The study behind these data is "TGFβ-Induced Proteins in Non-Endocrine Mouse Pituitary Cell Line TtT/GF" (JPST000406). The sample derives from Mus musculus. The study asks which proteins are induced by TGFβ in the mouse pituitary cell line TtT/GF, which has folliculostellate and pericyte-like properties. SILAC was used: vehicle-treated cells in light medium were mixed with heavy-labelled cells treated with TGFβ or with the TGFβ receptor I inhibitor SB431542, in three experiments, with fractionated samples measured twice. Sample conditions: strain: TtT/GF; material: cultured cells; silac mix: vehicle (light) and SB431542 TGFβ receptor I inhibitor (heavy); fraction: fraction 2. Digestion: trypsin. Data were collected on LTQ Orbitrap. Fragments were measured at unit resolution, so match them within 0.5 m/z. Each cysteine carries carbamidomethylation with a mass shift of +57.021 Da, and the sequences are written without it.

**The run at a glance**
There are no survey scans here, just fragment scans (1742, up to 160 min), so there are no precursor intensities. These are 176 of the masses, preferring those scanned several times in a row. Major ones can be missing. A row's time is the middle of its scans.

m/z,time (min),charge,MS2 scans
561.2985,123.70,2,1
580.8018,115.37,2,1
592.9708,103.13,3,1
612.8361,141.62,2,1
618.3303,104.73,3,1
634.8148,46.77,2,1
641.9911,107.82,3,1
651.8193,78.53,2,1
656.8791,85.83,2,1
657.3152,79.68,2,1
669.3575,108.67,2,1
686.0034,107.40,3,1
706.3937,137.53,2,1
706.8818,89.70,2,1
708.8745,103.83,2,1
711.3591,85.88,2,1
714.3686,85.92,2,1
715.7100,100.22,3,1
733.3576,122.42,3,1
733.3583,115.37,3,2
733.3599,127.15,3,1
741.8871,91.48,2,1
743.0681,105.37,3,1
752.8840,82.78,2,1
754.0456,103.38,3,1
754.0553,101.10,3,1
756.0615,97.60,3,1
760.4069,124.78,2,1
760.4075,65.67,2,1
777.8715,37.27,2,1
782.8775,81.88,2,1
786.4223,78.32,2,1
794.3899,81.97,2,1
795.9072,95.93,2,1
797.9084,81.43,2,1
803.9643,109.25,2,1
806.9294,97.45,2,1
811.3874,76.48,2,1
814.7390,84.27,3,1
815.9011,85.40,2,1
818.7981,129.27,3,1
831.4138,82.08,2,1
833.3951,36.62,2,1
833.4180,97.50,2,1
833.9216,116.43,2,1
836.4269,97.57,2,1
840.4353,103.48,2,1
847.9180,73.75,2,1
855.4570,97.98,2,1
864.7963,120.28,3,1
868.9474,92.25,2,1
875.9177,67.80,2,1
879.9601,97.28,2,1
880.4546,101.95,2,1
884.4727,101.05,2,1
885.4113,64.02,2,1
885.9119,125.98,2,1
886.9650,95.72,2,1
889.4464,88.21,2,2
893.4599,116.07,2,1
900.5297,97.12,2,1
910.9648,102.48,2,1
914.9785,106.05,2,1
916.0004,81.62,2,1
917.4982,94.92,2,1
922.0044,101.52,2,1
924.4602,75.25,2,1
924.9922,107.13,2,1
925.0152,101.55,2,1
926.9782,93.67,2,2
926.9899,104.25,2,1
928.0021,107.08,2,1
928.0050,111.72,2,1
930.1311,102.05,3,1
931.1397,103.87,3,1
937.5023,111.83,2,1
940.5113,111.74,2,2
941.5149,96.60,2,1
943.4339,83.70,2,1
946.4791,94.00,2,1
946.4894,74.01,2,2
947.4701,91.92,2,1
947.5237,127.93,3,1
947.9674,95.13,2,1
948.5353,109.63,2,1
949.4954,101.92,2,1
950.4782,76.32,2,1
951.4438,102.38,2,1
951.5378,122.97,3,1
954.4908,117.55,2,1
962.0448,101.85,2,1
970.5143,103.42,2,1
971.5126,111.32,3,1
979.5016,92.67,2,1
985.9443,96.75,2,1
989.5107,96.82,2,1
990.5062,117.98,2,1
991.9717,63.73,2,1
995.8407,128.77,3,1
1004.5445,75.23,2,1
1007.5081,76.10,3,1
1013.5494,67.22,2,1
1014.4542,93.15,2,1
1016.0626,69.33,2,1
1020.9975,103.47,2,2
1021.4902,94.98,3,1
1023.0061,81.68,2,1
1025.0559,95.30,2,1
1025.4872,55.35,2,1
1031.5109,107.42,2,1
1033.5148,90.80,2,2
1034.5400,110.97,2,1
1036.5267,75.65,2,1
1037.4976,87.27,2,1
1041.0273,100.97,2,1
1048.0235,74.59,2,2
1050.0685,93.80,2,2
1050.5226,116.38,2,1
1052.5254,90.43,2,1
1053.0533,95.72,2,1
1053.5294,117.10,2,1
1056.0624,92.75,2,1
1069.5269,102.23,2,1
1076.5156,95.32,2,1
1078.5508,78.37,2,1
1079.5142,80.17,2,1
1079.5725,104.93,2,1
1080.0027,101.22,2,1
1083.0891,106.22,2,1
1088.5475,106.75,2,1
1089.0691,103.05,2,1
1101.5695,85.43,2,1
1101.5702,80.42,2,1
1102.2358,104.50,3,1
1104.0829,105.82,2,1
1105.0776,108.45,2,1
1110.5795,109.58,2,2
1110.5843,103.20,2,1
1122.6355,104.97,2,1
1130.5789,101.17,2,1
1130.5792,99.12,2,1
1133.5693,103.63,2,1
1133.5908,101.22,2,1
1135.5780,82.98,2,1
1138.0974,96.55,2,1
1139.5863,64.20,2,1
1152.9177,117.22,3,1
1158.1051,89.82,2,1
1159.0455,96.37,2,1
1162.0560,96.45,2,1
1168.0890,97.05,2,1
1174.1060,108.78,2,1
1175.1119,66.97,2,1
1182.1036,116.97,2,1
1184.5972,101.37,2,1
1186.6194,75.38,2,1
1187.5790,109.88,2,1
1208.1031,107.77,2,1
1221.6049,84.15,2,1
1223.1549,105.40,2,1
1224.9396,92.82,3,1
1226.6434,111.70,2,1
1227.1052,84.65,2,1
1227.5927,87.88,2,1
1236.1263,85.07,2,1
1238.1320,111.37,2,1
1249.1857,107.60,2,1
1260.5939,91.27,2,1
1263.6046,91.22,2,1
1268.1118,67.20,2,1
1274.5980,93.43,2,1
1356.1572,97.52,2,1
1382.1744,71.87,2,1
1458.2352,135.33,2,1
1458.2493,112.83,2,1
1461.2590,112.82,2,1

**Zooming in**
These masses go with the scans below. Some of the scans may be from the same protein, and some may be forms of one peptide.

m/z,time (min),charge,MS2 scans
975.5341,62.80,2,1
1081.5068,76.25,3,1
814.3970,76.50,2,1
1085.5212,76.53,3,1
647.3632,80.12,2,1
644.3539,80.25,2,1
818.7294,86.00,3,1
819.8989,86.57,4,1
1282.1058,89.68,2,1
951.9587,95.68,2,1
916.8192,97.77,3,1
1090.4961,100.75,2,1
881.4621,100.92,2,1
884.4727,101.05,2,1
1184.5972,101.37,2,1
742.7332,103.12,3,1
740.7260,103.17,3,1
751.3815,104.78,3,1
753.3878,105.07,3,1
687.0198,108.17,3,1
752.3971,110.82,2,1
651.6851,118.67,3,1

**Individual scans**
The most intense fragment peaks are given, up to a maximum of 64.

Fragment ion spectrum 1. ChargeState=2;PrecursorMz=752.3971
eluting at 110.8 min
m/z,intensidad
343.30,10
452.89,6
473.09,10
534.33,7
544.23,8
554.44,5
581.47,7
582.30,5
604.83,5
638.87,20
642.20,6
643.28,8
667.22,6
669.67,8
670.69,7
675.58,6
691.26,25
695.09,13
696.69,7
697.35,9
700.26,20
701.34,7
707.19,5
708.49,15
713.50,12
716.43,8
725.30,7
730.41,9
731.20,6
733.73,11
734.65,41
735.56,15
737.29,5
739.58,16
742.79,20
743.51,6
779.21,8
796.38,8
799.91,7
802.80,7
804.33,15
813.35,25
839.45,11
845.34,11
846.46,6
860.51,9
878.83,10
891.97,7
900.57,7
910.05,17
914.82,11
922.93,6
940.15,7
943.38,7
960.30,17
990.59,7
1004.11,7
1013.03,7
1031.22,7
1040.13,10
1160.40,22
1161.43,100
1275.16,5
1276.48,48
Assignment: NLDPFLLFDEFK[Label:13C(6)] (confident, 99%)
Source protein: Pirin (Pir, Q9D711)
Identified fragments: y4 = 544.23, y10(2+) = 638.87, y5 = 691.26, b6 = 700.26, b6+i = 701.34, b7-17 = 796.38, y6 = 804.33, b7 = 813.35, b8-17 = 943.38, b8 = 960.30, y9 = 1161.43, y10 = 1276.48

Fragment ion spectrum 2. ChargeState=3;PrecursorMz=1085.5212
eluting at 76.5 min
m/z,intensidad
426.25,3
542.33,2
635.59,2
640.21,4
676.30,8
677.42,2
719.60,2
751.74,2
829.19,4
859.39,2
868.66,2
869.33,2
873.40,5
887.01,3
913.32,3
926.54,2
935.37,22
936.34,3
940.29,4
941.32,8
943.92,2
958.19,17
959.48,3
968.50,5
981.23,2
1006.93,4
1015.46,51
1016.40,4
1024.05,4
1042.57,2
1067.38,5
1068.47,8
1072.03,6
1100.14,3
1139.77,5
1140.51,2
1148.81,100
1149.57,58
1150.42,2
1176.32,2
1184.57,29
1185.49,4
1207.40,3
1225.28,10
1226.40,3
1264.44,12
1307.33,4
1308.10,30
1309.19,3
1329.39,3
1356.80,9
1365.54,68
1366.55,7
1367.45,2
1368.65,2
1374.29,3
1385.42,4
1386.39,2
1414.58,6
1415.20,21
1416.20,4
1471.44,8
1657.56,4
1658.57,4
Assignment: ALGALVDSCAPGLCPDWDSWDASK[Label:13C(6)]PVNNAR[Label:13C(6)] (confident, 99%)
Source protein: Filamin-A (Flna, Q8BTM8)
Identified fragments: b5 = 426.25, b7 = 640.21, y6 = 676.30, y6+i = 677.42, b9-18 = 869.33, y15(2+) = 887.01, y16(2+) = 935.37, b10-18 = 940.29, b10 = 958.19, y9 = 968.50, y17(2+) = 1015.46, y18(2+) = 1072.03, y20(2+) = 1148.81, y21(2+) = 1184.57, b13-18 = 1207.40, b13 = 1225.28, b13+i = 1226.40, y22(2+) = 1264.44, y23(2+) = 1308.10, y12 or y24-18(2+) = 1356.80, y24(2+) = 1365.54, b14 = 1385.42, b14+i = 1386.39, y25(2+) = 1415.20, y14 = 1657.56, y14+i = 1658.57

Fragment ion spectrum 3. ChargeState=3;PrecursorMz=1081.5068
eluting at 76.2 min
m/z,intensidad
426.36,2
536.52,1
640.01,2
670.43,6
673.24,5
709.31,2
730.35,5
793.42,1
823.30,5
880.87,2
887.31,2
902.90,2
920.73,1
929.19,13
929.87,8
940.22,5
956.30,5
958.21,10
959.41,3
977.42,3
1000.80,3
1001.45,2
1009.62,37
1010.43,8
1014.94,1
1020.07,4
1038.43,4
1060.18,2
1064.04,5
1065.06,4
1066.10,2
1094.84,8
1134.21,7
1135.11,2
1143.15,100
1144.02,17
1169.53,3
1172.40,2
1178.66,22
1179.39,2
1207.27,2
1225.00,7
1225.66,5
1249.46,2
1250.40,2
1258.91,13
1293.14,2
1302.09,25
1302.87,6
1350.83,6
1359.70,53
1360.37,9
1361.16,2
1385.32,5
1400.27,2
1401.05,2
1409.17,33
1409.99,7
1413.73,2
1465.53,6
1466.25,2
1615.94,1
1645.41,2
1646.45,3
Compared with scan 2, this peptide measures about 12.04 Da lighter. The peaks in common include that scan's b5, b10 and b13. Shifted by that mass, divided by the ion's charge: that scan's y15(2+) to 880.87, y16(2+) to 929.19, y17(2+) to 1009.62, y20(2+) to 1143.15, y21(2+) to 1178.66.
Assignment: ALGALVDSCAPGLCPDWDSWDASKPVNNAR (confident, 99%)
Source protein: Filamin-A (Flna, Q8BTM8)
Identified fragments: b5 = 426.36, y6 = 670.43, b8-18 = 709.31, y15(2+) = 880.87, y16(2+) = 929.19, b10 = 958.21, b10+i = 959.41, y17(2+) = 1009.62, y19(2+) = 1094.84, y20(2+) = 1143.15, y21-18(2+) = 1169.53, y21(2+) = 1178.66, b13 = 1225.66, y22(2+) = 1258.91, y23-18(2+) = 1293.14, y23(2+) = 1302.09, y24(2+) = 1359.70, b26(2+) = 1385.32, y25-18(2+) = 1400.27, y25(2+) = 1409.17

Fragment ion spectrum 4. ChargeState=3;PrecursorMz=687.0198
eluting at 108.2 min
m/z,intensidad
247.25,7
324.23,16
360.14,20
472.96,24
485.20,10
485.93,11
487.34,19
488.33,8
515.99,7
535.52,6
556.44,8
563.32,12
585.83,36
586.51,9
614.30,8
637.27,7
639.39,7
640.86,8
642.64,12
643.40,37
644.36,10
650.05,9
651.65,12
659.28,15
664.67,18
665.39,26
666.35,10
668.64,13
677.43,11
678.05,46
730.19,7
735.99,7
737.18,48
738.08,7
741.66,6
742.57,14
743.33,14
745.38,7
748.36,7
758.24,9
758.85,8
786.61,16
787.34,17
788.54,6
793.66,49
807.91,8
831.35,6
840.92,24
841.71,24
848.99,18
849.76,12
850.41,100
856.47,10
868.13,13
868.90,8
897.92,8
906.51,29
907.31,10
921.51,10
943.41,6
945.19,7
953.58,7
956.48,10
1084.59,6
Assignment: DMIILPEMVGSMVGVYNGK[Label:13C(6)] (confident, 99%)
Source protein: Small ribosomal subunit protein uS19 (Rps15, P62843)
Identified fragments: b2 = 247.25, y3 = 324.23, b3 = 360.14, y4 = 487.34, y4+i = 488.33, y5 or b5 = 586.51, y6 = 643.40, y6+i = 644.36, b12(2+) = 659.28, b6-18 = 665.39, b6-18+i = 666.35, y14(2+) or b14(2+) = 737.18, y7 = 742.57, b15(2+) = 787.34, y15(2+) = 793.66, y16(2+) = 850.41, y8-17 = 856.47, b8 = 943.41, b18-18(2+) = 945.19

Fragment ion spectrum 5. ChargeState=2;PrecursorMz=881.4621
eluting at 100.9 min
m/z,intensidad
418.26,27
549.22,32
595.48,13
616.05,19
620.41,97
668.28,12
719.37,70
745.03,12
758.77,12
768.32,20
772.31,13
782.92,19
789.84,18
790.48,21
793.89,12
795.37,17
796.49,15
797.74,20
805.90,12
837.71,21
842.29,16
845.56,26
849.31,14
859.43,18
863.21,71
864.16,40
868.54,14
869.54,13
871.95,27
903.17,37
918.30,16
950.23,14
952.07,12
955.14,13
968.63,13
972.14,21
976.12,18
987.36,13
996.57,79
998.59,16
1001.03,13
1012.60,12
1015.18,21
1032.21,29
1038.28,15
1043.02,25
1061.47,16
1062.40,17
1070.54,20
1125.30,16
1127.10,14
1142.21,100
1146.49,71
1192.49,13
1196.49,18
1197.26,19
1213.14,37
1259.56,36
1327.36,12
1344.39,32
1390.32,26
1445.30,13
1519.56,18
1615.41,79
Assignment: LEEMINELAVAMTAVK (confident, 99%)
Source protein: Transmembrane emp24 domain-containing protein 2 (Tmed2, Q9R0Q3)
Identified fragments: y5 = 549.22, b5 = 616.05, y7 = 719.37, y9 = 903.17, b8-17 = 955.14, b8 = 972.14, y10-17 or a9 = 1015.18, y10 = 1032.21, b10-17 = 1125.30, b10 = 1142.21, y11 = 1146.49, b11 = 1213.14, y12 = 1259.56, b12-17 = 1327.36, b12 = 1344.39, y13 = 1390.32, b13 = 1445.30, y14 = 1519.56, b15 = 1615.41

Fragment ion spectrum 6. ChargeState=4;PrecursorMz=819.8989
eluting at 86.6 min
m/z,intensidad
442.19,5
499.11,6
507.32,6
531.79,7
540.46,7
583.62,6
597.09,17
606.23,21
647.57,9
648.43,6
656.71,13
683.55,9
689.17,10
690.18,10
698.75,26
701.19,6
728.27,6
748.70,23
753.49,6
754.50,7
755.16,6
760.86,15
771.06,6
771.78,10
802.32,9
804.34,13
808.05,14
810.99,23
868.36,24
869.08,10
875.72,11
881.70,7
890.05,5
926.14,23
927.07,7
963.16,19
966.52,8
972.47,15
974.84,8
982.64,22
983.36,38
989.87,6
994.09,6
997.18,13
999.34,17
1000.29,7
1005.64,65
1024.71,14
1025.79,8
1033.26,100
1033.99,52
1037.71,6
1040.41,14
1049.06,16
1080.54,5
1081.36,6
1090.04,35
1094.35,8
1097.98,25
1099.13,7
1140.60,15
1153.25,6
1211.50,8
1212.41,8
Assignment: MMVDK[Label:13C(6)]DGDVTITNDGATILSMMDVDHQIAK[Label:13C(6)] (probable, 90%)
Source protein: T-complex protein 1 subunit epsilon (Cct5, P80316)
Identified fragments: y9(2+) = 531.79, b11(2+) = 606.23, y21(3+) = 760.86, y16(2+) = 868.36, y17(2+) = 926.14, y18(2+) = 983.36, b19(2+) = 999.34, y28(3+) = 1005.64, y19(2+) = 1033.26, b10-18 = 1080.54, y20(2+) = 1090.04, y21(2+) = 1140.60, b11 = 1211.50, b11+i = 1212.41

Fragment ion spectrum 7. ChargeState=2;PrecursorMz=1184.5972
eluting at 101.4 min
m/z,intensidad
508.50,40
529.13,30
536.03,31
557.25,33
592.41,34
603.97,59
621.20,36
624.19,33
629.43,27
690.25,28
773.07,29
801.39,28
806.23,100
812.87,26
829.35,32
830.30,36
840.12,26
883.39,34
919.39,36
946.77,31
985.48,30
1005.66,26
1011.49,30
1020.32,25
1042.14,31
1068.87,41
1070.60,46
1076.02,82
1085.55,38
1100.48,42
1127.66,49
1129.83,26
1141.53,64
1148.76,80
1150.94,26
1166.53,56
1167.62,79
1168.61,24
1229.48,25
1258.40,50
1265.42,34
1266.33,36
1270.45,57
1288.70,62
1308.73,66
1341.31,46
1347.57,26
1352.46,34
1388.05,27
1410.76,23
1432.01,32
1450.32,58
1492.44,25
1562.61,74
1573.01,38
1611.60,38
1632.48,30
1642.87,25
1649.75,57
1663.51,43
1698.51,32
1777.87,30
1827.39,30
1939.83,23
Assignment: NLITDICTEQCTLSDQLLPK[Label:13C(6)] (confident, 98%)
Source protein: Nck-associated protein 1 (Nckap1, P28660)
Identified fragments: b5 = 557.25, y7 = 806.23, b7 = 830.30, y8 = 919.39, y17-18(2+) = 1005.66, y9 = 1020.32, y19(2+) = 1127.66, y11 = 1308.73, b13 = 1562.61, b14-17 = 1632.48, b14 = 1649.75, y14 = 1698.51

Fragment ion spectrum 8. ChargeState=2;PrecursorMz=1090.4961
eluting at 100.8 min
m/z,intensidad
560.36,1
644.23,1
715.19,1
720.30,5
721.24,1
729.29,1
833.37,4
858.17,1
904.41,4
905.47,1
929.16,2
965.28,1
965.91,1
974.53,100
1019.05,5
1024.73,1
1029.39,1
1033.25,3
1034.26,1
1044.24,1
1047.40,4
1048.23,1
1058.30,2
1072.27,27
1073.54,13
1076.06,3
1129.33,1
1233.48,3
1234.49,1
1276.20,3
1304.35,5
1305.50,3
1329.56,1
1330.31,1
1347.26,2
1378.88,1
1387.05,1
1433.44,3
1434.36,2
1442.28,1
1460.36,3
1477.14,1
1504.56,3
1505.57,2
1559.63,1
Assignment: MTPGCEAEAEAEALCFFIK[Label:13C(6)] (confident, 99%)
Source protein: Fatty acid synthase (Fasn, P19096)
Identified fragments: y5 = 720.30, y5+i = 721.24, y6 = 833.37, y7 = 904.41, y7+i = 905.47, b9-18 = 929.16, y17(2+) = 974.53, y8 = 1033.25, y8+i = 1034.26, b10 = 1076.06, y10 = 1233.48, y10+i = 1234.49, b12 = 1276.20, y11 = 1304.35, y11+i = 1305.50, y12 = 1433.44, y12+i = 1434.36, b14 = 1460.36, y13 = 1504.56, y13+i = 1505.57

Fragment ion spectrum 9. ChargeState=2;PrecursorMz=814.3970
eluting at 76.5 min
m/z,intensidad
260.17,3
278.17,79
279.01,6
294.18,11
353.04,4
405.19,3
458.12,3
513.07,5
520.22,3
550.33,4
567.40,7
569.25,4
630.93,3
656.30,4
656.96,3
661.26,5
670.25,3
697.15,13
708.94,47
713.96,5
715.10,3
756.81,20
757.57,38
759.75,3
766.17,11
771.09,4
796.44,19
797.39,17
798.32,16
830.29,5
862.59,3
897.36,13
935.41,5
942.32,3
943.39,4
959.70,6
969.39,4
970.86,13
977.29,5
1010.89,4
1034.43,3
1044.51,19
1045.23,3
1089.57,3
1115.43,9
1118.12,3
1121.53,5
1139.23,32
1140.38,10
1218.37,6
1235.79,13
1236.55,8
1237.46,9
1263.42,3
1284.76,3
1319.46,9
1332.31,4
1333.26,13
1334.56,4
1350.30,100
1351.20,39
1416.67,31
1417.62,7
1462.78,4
Assignment: NPPGFAFVEFEDPR[Label:13C(6)] (confident, 99%)
Source protein: Serine/arginine-rich splicing factor 3 (Srsf3, P84104) (or a close relative)
Identified fragments: y2-18 = 260.17, y2 = 278.17, b5 = 513.07, y12(2+) = 708.94, y13(2+) = 757.57, y6 = 798.32, b8 = 830.29, y7 = 897.36, b9-17 = 942.32, y8 = 1044.51, b10-17 = 1089.57, y9 = 1115.43, y11 = 1319.46, y12 = 1416.67, y12+i = 1417.62

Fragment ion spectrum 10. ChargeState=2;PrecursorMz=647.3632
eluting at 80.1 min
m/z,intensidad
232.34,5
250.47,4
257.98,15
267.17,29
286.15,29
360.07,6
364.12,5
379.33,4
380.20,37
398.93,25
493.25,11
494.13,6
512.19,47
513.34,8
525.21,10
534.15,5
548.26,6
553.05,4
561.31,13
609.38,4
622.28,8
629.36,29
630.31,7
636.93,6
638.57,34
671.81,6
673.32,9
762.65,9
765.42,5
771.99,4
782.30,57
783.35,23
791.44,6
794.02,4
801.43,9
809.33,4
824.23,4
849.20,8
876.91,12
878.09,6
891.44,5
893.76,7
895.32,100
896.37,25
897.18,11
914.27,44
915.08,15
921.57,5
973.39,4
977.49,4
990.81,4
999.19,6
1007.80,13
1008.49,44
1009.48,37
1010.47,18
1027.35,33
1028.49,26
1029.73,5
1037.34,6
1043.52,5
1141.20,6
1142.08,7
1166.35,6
Assignment: DGIILCELINK[Label:13C(6)] (confident, 99%)
Source protein: Calponin-3 (Cnn3, Q9DAW9)
Identified fragments: a3 = 257.98, y2 = 267.17, b3 = 286.15, y3 = 380.20, b4 = 398.93, y4 = 493.25, b5 = 512.19, b5+i = 513.34, y9(2+) = 561.31, y5 = 622.28, parent-18(2+) = 638.57, y6-17 = 765.42, y6 = 782.30, b7 = 801.43, y7 = 895.32, b8 = 914.27, b8+i = 915.08, y8 = 1008.49, b9 = 1027.35, b9+i = 1028.49

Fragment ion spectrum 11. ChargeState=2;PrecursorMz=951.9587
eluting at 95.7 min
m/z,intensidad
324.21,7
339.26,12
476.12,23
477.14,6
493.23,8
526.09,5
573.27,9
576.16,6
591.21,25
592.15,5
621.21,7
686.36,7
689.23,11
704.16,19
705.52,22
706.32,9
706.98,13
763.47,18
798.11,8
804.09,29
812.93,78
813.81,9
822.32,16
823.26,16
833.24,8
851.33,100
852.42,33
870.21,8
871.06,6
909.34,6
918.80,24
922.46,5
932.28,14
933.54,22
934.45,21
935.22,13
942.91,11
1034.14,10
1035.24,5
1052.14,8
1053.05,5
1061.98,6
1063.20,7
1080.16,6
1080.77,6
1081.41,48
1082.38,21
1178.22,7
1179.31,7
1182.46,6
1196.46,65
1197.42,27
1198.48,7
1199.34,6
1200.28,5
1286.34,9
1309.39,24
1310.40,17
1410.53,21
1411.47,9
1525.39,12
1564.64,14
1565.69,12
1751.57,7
Assignment: YDVDTLDMVFLDHWK[Label:13C(6)] (confident, 99%)
Source protein: Catechol O-methyltransferase (Comt, O88587)
Identified fragments: y2 = 339.26, y3 = 476.12, y3+i = 477.14, b4 = 493.23, y4-18 = 573.27, b5-18 = 576.16, y4 = 591.21, y4+i = 592.15, y5-18 = 686.36, b6-18 = 689.23, y5 = 704.16, b6 = 706.98, y12(2+) = 763.47, b7-18 or y13-18(2+) = 804.09, y13(2+) = 812.93, b7 = 822.32, y6-18 = 833.24, y6 = 851.33, y6+i = 852.42, y14(2+) = 870.21, y7-18 = 932.28, parent-18(2+) = 942.91, b9 = 1052.14, b9+i = 1053.05, y8 = 1081.41, y8+i = 1082.38, b10-17 = 1182.46, y9 = 1196.46, y9+i = 1197.42, y10 = 1309.39, y10+i = 1310.40, y11 = 1410.53, y11+i = 1411.47, y12 = 1525.39, b13 = 1564.64, b13+i = 1565.69

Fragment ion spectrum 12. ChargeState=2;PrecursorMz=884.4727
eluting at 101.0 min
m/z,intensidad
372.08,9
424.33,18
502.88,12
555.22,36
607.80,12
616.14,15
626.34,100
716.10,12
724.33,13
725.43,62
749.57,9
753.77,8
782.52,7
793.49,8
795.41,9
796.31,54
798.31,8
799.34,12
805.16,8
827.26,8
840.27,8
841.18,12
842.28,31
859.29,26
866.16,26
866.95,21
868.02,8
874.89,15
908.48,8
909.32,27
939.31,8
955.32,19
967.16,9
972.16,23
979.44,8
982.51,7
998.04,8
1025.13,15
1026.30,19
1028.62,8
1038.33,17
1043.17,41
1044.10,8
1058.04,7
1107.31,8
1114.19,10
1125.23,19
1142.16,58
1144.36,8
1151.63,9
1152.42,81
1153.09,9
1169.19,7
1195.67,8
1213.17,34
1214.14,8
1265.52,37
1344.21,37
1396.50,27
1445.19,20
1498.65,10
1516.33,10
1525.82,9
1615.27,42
Relative to scan 5, this peptide measures about 6.02 Da heavier. Recurring here: scan 5's b5, b8, b10, b11 and b12. Moved by the same mass: that scan's y5 to 555.22, y7 to 725.43, y9 to 909.32, y10 to 1038.33, y11 to 1152.42.
Assignment: LEEMINELAVAMTAVK[Label:13C(6)] (confident, 99%)
Source protein: Transmembrane emp24 domain-containing protein 2 (Tmed2, Q9R0Q3)
Identified fragments: b3 = 372.08, b4 = 502.88, y5 = 555.22, b5 = 616.14, y6 = 626.34, y7 = 725.43, y8 = 796.31, b7-18 = 841.18, b7-17 = 842.28, b7 = 859.29, y9 = 909.32, b8-17 = 955.32, b8 = 972.16, b9-17 = 1026.30, y10 = 1038.33, b9 = 1043.17, b9+i = 1044.10, b10-17 = 1125.23, b10 = 1142.16, y11 = 1152.42, b11 = 1213.17, b11+i = 1214.14, y12 = 1265.52, b12 = 1344.21, y13 = 1396.50, b14-18 = 1498.65, b14 = 1516.33, y14 = 1525.82

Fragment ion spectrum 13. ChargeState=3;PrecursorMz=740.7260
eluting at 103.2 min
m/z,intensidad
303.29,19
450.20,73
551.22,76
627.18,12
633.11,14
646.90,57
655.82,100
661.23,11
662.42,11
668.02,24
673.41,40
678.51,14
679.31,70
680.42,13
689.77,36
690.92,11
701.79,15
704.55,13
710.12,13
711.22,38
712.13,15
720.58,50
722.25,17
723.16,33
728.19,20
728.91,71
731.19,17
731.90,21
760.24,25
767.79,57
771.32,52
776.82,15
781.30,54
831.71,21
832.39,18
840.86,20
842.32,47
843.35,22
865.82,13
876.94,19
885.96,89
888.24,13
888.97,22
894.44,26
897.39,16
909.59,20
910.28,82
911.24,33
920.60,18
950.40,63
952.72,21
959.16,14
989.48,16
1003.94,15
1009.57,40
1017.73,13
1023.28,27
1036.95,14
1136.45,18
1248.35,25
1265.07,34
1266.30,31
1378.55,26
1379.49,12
Assignment: ALLELQLEPEELYQTFQR (possible, 50%) or ALLELQLEPEEIYQTFQR (possible, 50%)
Mass alone cannot separate the I and L versions.
Source protein: Elongation factor 2 (Eef2, P58252)
Identified fragments (best match): y3 = 450.20, y4 = 551.22, b11(2+) = 633.11, y10(2+) = 655.82, y5-18 = 661.23, y5 = 679.31, y5+i = 680.42, b12(2+) = 689.77, y11(2+) = 720.58, b13(2+) = 771.32, y12(2+) = 776.82, b7 = 781.30, y13(2+) = 840.86, y6 = 842.32, y6+i = 843.35, b15-18(2+) = 876.94, b15(2+) = 885.96, y14(2+) = 897.39, b16-18(2+) = 950.40, b9-18 = 989.48, b10 = 1136.45, b12 = 1378.55, b12+i = 1379.49

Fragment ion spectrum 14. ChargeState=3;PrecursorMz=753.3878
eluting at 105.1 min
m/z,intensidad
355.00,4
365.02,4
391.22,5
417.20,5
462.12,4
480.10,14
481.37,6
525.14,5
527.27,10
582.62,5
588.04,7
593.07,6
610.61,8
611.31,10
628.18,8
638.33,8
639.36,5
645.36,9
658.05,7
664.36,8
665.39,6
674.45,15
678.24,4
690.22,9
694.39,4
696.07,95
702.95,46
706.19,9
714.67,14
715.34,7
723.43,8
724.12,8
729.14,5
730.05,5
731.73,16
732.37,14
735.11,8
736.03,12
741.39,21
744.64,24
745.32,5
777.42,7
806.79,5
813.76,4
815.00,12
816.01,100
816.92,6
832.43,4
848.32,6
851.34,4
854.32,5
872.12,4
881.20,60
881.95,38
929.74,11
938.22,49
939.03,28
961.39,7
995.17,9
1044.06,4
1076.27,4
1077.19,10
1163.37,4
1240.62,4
Assignment: DGPLNMILDDGGDLTNLIHTK[Label:13C(6)] (confident, 99%)
Source protein: Adenosylhomocysteinase (Ahcy, P50247)
Identified fragments: y3 = 391.22, b5-17 = 480.10, b6-17 = 611.31, b6 = 628.18, y12(2+) = 645.36, y19(3+) = 696.07, y13(2+) = 702.95, b7-18 = 723.43, b7 = 741.39, y15(2+) = 816.01, y7 = 832.43, b8 = 854.32, y16(2+) = 881.20, y17(2+) = 938.22, y18(2+) = 995.17

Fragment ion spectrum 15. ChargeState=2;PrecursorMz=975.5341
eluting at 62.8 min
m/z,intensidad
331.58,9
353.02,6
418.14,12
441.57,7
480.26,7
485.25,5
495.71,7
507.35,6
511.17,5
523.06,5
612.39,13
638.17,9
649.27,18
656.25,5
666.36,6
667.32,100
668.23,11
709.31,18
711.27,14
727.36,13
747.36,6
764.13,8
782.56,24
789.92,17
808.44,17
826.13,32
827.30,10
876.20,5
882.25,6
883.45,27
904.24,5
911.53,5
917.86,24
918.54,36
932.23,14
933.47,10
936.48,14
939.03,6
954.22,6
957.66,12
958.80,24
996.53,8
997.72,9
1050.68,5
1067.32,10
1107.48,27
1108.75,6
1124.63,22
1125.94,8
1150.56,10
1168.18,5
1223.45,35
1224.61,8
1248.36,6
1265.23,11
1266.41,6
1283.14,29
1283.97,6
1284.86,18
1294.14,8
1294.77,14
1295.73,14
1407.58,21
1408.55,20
Assignment: DAGEGLLAVQITDPEGK[Label:13C(6)]PK[Label:13C(6)] (confident, 99%)
Source protein: Filamin-A (Flna, Q8BTM8)
Identified fragments: y11(2+) = 612.39, b7-18 = 638.17, y6-18 = 649.27, b7 = 656.25, y6 = 667.32, y6+i = 668.23, b8-18 = 709.31, b8 = 727.36, y7 = 782.56, b9-18 = 808.44, b9 = 826.13, b9+i = 827.30, y8 = 883.45, b10-18 = 936.48, y9 = 996.53, b11-17 = 1050.68, b11 = 1067.32, y10-17 = 1107.48, y10 = 1124.63, b12-18 = 1150.56, y11 = 1223.45, y11+i = 1224.61, y12 = 1294.77, y12+i = 1295.73, y13 = 1407.58, y13+i = 1408.55

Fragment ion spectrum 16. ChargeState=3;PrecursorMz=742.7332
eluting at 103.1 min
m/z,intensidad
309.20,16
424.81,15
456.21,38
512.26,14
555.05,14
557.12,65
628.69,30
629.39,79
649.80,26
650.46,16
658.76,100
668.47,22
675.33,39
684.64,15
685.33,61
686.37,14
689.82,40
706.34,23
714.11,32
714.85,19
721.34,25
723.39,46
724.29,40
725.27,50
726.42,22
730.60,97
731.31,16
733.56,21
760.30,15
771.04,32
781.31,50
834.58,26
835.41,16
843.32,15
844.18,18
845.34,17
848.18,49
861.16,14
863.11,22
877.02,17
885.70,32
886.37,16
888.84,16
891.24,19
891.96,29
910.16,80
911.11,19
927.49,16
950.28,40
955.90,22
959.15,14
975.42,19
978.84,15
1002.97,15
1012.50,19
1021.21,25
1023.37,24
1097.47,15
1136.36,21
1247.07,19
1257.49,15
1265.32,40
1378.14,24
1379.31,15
Assignment: ALLELQLEPEELYQTFQR[Label:13C(6)] (possible, 50%) or ALLELQLEPEEIYQTFQR[Label:13C(6)] (possible, 50%)
Mass alone cannot separate the I and L versions.
Source protein: Elongation factor 2 (Eef2, P58252)
Identified fragments (best match): y2 = 309.20, y6(2+) = 424.81, y3 = 456.21, y4 = 557.12, y10(2+) = 658.76, y5 = 685.33, y5+i = 686.37, b12(2+) = 689.82, y11(2+) = 723.39, b13(2+) or y12-18(2+) = 771.04, b7 = 781.31, y13(2+) = 844.18, y6 = 848.18, b15-18(2+) = 877.02, b15(2+) = 885.70, b8 = 910.16, b8+i = 911.11, b16-18(2+) = 950.28, b17(2+) = 1023.37, b10 = 1136.36, b11 = 1265.32

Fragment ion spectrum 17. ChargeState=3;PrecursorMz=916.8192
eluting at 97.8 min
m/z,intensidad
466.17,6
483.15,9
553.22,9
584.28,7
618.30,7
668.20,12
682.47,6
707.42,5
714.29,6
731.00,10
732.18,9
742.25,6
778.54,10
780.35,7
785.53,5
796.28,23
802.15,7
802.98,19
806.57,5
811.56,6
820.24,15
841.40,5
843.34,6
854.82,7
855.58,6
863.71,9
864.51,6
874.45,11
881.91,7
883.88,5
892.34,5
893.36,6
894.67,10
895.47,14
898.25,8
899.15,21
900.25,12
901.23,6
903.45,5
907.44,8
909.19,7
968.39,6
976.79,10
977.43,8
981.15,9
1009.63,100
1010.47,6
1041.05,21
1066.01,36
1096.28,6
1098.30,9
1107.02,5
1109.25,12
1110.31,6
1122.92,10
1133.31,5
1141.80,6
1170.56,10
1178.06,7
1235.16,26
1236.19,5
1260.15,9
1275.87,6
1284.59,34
Assignment: R[Label:13C(6)]NDFQLIGIQDGYLSLLQDSGEVR[Label:13C(6)] (confident, 99%)
Source protein: Eukaryotic translation initiation factor 5A-1 (Eif5a, P63242)
Identified fragments: y4 = 466.17, y5 = 553.22, y6 = 668.20, b12(2+) = 682.47, b6 = 780.35, y7 = 796.28, b14(2+) = 820.24, y15(2+) = 843.34, b15(2+) = 863.71, y8-17 = 892.34, b7 = 893.36, b18(2+) = 1041.05, b19(2+) = 1098.30, y10 = 1109.25, y10+i = 1110.31, b22(2+) = 1235.16, b23(2+) = 1284.59

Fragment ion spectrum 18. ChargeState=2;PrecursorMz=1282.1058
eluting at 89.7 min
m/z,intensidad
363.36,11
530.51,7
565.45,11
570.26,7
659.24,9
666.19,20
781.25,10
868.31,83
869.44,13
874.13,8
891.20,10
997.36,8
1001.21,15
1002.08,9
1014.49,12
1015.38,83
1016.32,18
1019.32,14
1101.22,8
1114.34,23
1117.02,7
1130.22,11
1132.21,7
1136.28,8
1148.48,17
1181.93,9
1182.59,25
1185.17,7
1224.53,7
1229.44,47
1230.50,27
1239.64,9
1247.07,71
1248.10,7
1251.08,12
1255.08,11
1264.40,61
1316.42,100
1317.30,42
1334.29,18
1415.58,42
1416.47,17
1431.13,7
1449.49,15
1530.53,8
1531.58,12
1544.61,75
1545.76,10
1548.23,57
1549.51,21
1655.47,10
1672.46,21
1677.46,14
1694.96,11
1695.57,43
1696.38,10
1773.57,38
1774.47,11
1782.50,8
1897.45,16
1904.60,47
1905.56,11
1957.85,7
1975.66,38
Assignment: AQMQEAMTQEVSDVFSDTTTPIK[Label:13C(6)] (confident, 99%)
Source protein: Vinculin (Vcl, Q64727)
Identified fragments: b6 or y12(2+) = 659.24, y6 = 666.19, y7 = 781.25, y8 = 868.31, y8+i = 869.44, b8-17 = 874.13, b8 = 891.20, y9-18 = 997.36, b9-18 = 1001.21, y9 = 1015.38, y9+i = 1016.32, b9 = 1019.32, y10 = 1114.34, y20(2+) = 1117.02, b10-18 = 1130.22, b10 = 1148.48, y21(2+) = 1182.59, y11 = 1229.44, y11+i = 1230.50, b11 or y22(2+) = 1247.07, y12 = 1316.42, y12+i = 1317.30, b12 = 1334.29, y13 = 1415.58, y13+i = 1416.47, b13-18 = 1431.13, b13 = 1449.49, b14-18 = 1530.53, y14 = 1544.61, y14+i = 1545.76, b14 = 1548.23, y15-17 = 1655.47, y15 = 1672.46, b15-18 = 1677.46, b15 = 1695.57, b15+i = 1696.38, y16 = 1773.57, y16+i = 1774.47, b16 = 1782.50, b17 = 1897.45, y17 = 1904.60, y17+i = 1905.56, y18-18 = 1957.85, y18 = 1975.66

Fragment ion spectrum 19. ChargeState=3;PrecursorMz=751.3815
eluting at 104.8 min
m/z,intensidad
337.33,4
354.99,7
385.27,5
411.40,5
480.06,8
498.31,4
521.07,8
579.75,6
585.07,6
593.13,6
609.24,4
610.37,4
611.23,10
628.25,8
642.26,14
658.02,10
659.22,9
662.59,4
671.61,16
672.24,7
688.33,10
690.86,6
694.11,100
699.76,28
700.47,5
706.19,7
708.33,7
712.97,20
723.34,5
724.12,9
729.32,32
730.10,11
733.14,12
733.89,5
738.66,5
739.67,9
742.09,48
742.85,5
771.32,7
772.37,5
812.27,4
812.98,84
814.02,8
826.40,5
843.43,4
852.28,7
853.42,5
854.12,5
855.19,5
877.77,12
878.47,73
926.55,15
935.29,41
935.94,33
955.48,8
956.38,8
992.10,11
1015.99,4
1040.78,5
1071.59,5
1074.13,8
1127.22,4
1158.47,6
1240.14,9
Against scan 14, the neutral mass is about 6.02 Da lighter. Shared peaks include that scan's b6. Shifted by that mass, divided by the ion's charge: scan 14's y3 to 385.27, y7 to 826.40, y12(2+) to 642.26, y13(2+) to 699.76, y15(2+) to 812.98.
Assignment: DGPLNMILDDGGDLTNLIHTK (confident, 99%)
Source protein: Adenosylhomocysteinase (Ahcy, P50247)
Identified fragments: y3 = 385.27, y4 = 498.31, y11(2+) = 585.07, y5 or b6-17 = 611.23, b6 = 628.25, y12(2+) = 642.26, y19(3+) = 694.11, y13(2+) = 699.76, b7-18 = 723.34, y15(2+) = 812.98, y7 = 826.40, b17(2+) = 877.77, y16(2+) = 878.47, y17-18(2+) = 926.55, y17(2+) = 935.29, y18(2+) = 992.10, y19(2+) = 1040.78

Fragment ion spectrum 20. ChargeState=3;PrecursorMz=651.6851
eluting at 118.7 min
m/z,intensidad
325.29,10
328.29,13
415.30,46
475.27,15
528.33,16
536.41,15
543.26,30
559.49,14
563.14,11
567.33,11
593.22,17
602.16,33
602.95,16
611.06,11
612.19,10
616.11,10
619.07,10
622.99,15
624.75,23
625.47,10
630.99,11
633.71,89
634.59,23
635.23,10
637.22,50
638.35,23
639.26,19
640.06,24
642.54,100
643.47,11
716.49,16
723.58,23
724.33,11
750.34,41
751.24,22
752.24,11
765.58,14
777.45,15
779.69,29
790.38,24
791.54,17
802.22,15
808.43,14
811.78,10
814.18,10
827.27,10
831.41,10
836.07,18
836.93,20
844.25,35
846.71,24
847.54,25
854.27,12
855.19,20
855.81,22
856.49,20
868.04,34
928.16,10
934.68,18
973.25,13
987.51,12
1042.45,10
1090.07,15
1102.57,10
Assignment: AFMTADLPNELIELLEK[Label:13C(6)] (confident, 99%)
Source protein: Clathrin heavy chain 1 (Cltc, Q68FD5)
Identified fragments: b8-18(2+) = 415.30, b11(2+) or y10(2+) = 602.16, y5 or b6 = 637.22, y12(2+) = 716.49, b13(2+) = 723.58, b7 or y6 = 750.34, y15(2+) = 868.04

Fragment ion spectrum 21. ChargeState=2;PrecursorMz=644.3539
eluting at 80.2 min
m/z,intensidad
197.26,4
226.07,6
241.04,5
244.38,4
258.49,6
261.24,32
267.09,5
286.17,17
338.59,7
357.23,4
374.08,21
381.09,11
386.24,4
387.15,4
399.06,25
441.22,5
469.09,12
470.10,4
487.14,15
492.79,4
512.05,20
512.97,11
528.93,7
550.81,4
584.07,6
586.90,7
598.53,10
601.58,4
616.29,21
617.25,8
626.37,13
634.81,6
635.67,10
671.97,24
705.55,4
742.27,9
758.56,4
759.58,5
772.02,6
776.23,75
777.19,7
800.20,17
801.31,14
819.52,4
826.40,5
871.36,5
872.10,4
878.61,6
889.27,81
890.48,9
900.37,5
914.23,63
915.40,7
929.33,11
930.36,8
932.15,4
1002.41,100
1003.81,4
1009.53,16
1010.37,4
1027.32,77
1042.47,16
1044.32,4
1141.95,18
Relative to scan 10, the neutral mass is about 6.02 Da lighter. Shared peaks include scan 10's b3, b4, b5, b8 and b9. Moved by the same mass: scan 10's y2 to 261.24, y3 to 374.08, y4 to 487.14, y5 to 616.29, y6 to 776.23.
Assignment: DGIILCELINK (confident, 99%)
Source protein: Calponin-3 (Cnn3, Q9DAW9)
Identified fragments: y2 = 261.24, b3 = 286.17, y3 = 374.08, b4-18 = 381.09, b4 = 399.06, y4-18 = 469.09, y4 = 487.14, b5 = 512.05, y10(2+) = 586.90, y5 = 616.29, y5+i = 617.25, b6 = 671.97, y6 = 776.23, y6+i = 777.19, y7-18 = 871.36, y7 = 889.27, b8 = 914.23, b8+i = 915.40, y8 = 1002.41, b9-18 = 1009.53, b9-18+i = 1010.37, b9 = 1027.32

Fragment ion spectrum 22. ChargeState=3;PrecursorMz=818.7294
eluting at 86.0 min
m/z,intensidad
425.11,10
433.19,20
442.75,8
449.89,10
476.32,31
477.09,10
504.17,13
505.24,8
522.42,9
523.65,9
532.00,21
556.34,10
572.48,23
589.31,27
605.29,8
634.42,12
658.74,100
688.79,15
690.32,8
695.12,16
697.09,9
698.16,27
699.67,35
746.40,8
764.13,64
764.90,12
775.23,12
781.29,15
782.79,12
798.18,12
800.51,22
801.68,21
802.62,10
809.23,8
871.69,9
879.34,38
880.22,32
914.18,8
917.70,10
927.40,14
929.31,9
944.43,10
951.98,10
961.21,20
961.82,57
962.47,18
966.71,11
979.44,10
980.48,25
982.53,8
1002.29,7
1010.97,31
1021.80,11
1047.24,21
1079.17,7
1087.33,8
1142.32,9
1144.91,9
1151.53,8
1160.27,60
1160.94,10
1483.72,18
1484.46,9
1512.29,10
Assignment: GFEVVYMTEPIDEYCVQQLK[Label:13C(6)] (probable, 90%)
Source protein: Heat shock protein HSP 90-beta (Hsp90ab1, P11499)
Identified fragments: b4 = 433.19, y4-18 or a5 = 504.17, y4 = 522.42, b5 = 532.00, b6 = 695.12, y11(2+) = 699.67, y12(2+) = 764.13, y6 = 781.29, b15(2+) = 917.70, b8 = 927.40, y7 = 944.43, y15(2+) = 961.82, b16(2+) = 966.71, y16-18(2+) = 1002.29, b17-18(2+) = 1021.80, b19(2+) = 1151.53

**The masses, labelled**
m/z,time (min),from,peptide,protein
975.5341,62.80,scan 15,DAGEGLLAVQITDPEGK[Label:13C(6)]PK[Label:13C(6)],Flna
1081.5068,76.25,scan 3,ALGALVDSCAPGLCPDWDSWDASKPVNNAR,Flna
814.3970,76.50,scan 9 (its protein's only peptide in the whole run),NPPGFAFVEFEDPR[Label:13C(6)],Srsf3 (or a close relative) (rests on one peptide)
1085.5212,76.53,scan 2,ALGALVDSCAPGLCPDWDSWDASK[Label:13C(6)]PVNNAR[Label:13C(6)],Flna
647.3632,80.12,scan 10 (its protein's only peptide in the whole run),DGIILCELINK[Label:13C(6)],Cnn3 (rests on one peptide)
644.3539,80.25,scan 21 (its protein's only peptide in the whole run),DGIILCELINK,Cnn3 (rests on one peptide)
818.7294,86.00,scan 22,GFEVVYMTEPIDEYCVQQLK[Label:13C(6)],Hsp90ab1
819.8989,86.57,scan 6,MMVDK[Label:13C(6)]DGDVTITNDGATILSMMDVDHQIAK[Label:13C(6)],Cct5
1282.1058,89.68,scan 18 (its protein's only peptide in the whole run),AQMQEAMTQEVSDVFSDTTTPIK[Label:13C(6)],Vcl (rests on one peptide)
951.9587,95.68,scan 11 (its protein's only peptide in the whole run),YDVDTLDMVFLDHWK[Label:13C(6)],Comt (rests on one peptide)
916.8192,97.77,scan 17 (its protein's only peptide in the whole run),R[Label:13C(6)]NDFQLIGIQDGYLSLLQDSGEVR[Label:13C(6)],Eif5a (rests on one peptide)
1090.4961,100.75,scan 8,MTPGCEAEAEAEALCFFIK[Label:13C(6)],Fasn
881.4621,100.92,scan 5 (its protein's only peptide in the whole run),LEEMINELAVAMTAVK,Tmed2 (rests on one peptide)
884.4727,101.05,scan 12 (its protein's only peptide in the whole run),LEEMINELAVAMTAVK[Label:13C(6)],Tmed2 (rests on one peptide)
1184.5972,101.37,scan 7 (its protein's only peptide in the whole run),NLITDICTEQCTLSDQLLPK[Label:13C(6)],Nckap1 (rests on one peptide)
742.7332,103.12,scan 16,ALLELQLEPEELYQTFQR[Label:13C(6)] (I or L uncertain),Eef2
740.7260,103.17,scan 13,ALLELQLEPEELYQTFQR (I or L uncertain),Eef2
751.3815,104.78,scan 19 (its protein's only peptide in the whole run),DGPLNMILDDGGDLTNLIHTK,Ahcy (rests on one peptide)
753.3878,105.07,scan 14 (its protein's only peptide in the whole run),DGPLNMILDDGGDLTNLIHTK[Label:13C(6)],Ahcy (rests on one peptide)
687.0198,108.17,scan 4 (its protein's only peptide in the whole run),DMIILPEMVGSMVGVYNGK[Label:13C(6)],Rps15 (rests on one peptide)
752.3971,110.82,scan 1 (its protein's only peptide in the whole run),NLDPFLLFDEFK[Label:13C(6)],Pir (rests on one peptide)
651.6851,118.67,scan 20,AFMTADLPNELIELLEK[Label:13C(6)],Cltc

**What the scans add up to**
- Scans 2, 3 and 15: 2 peptides of Filamin-A (Flna, Q8BTM8). These scans cover residues 197-226 and 1574-1592 of its 2647 residues.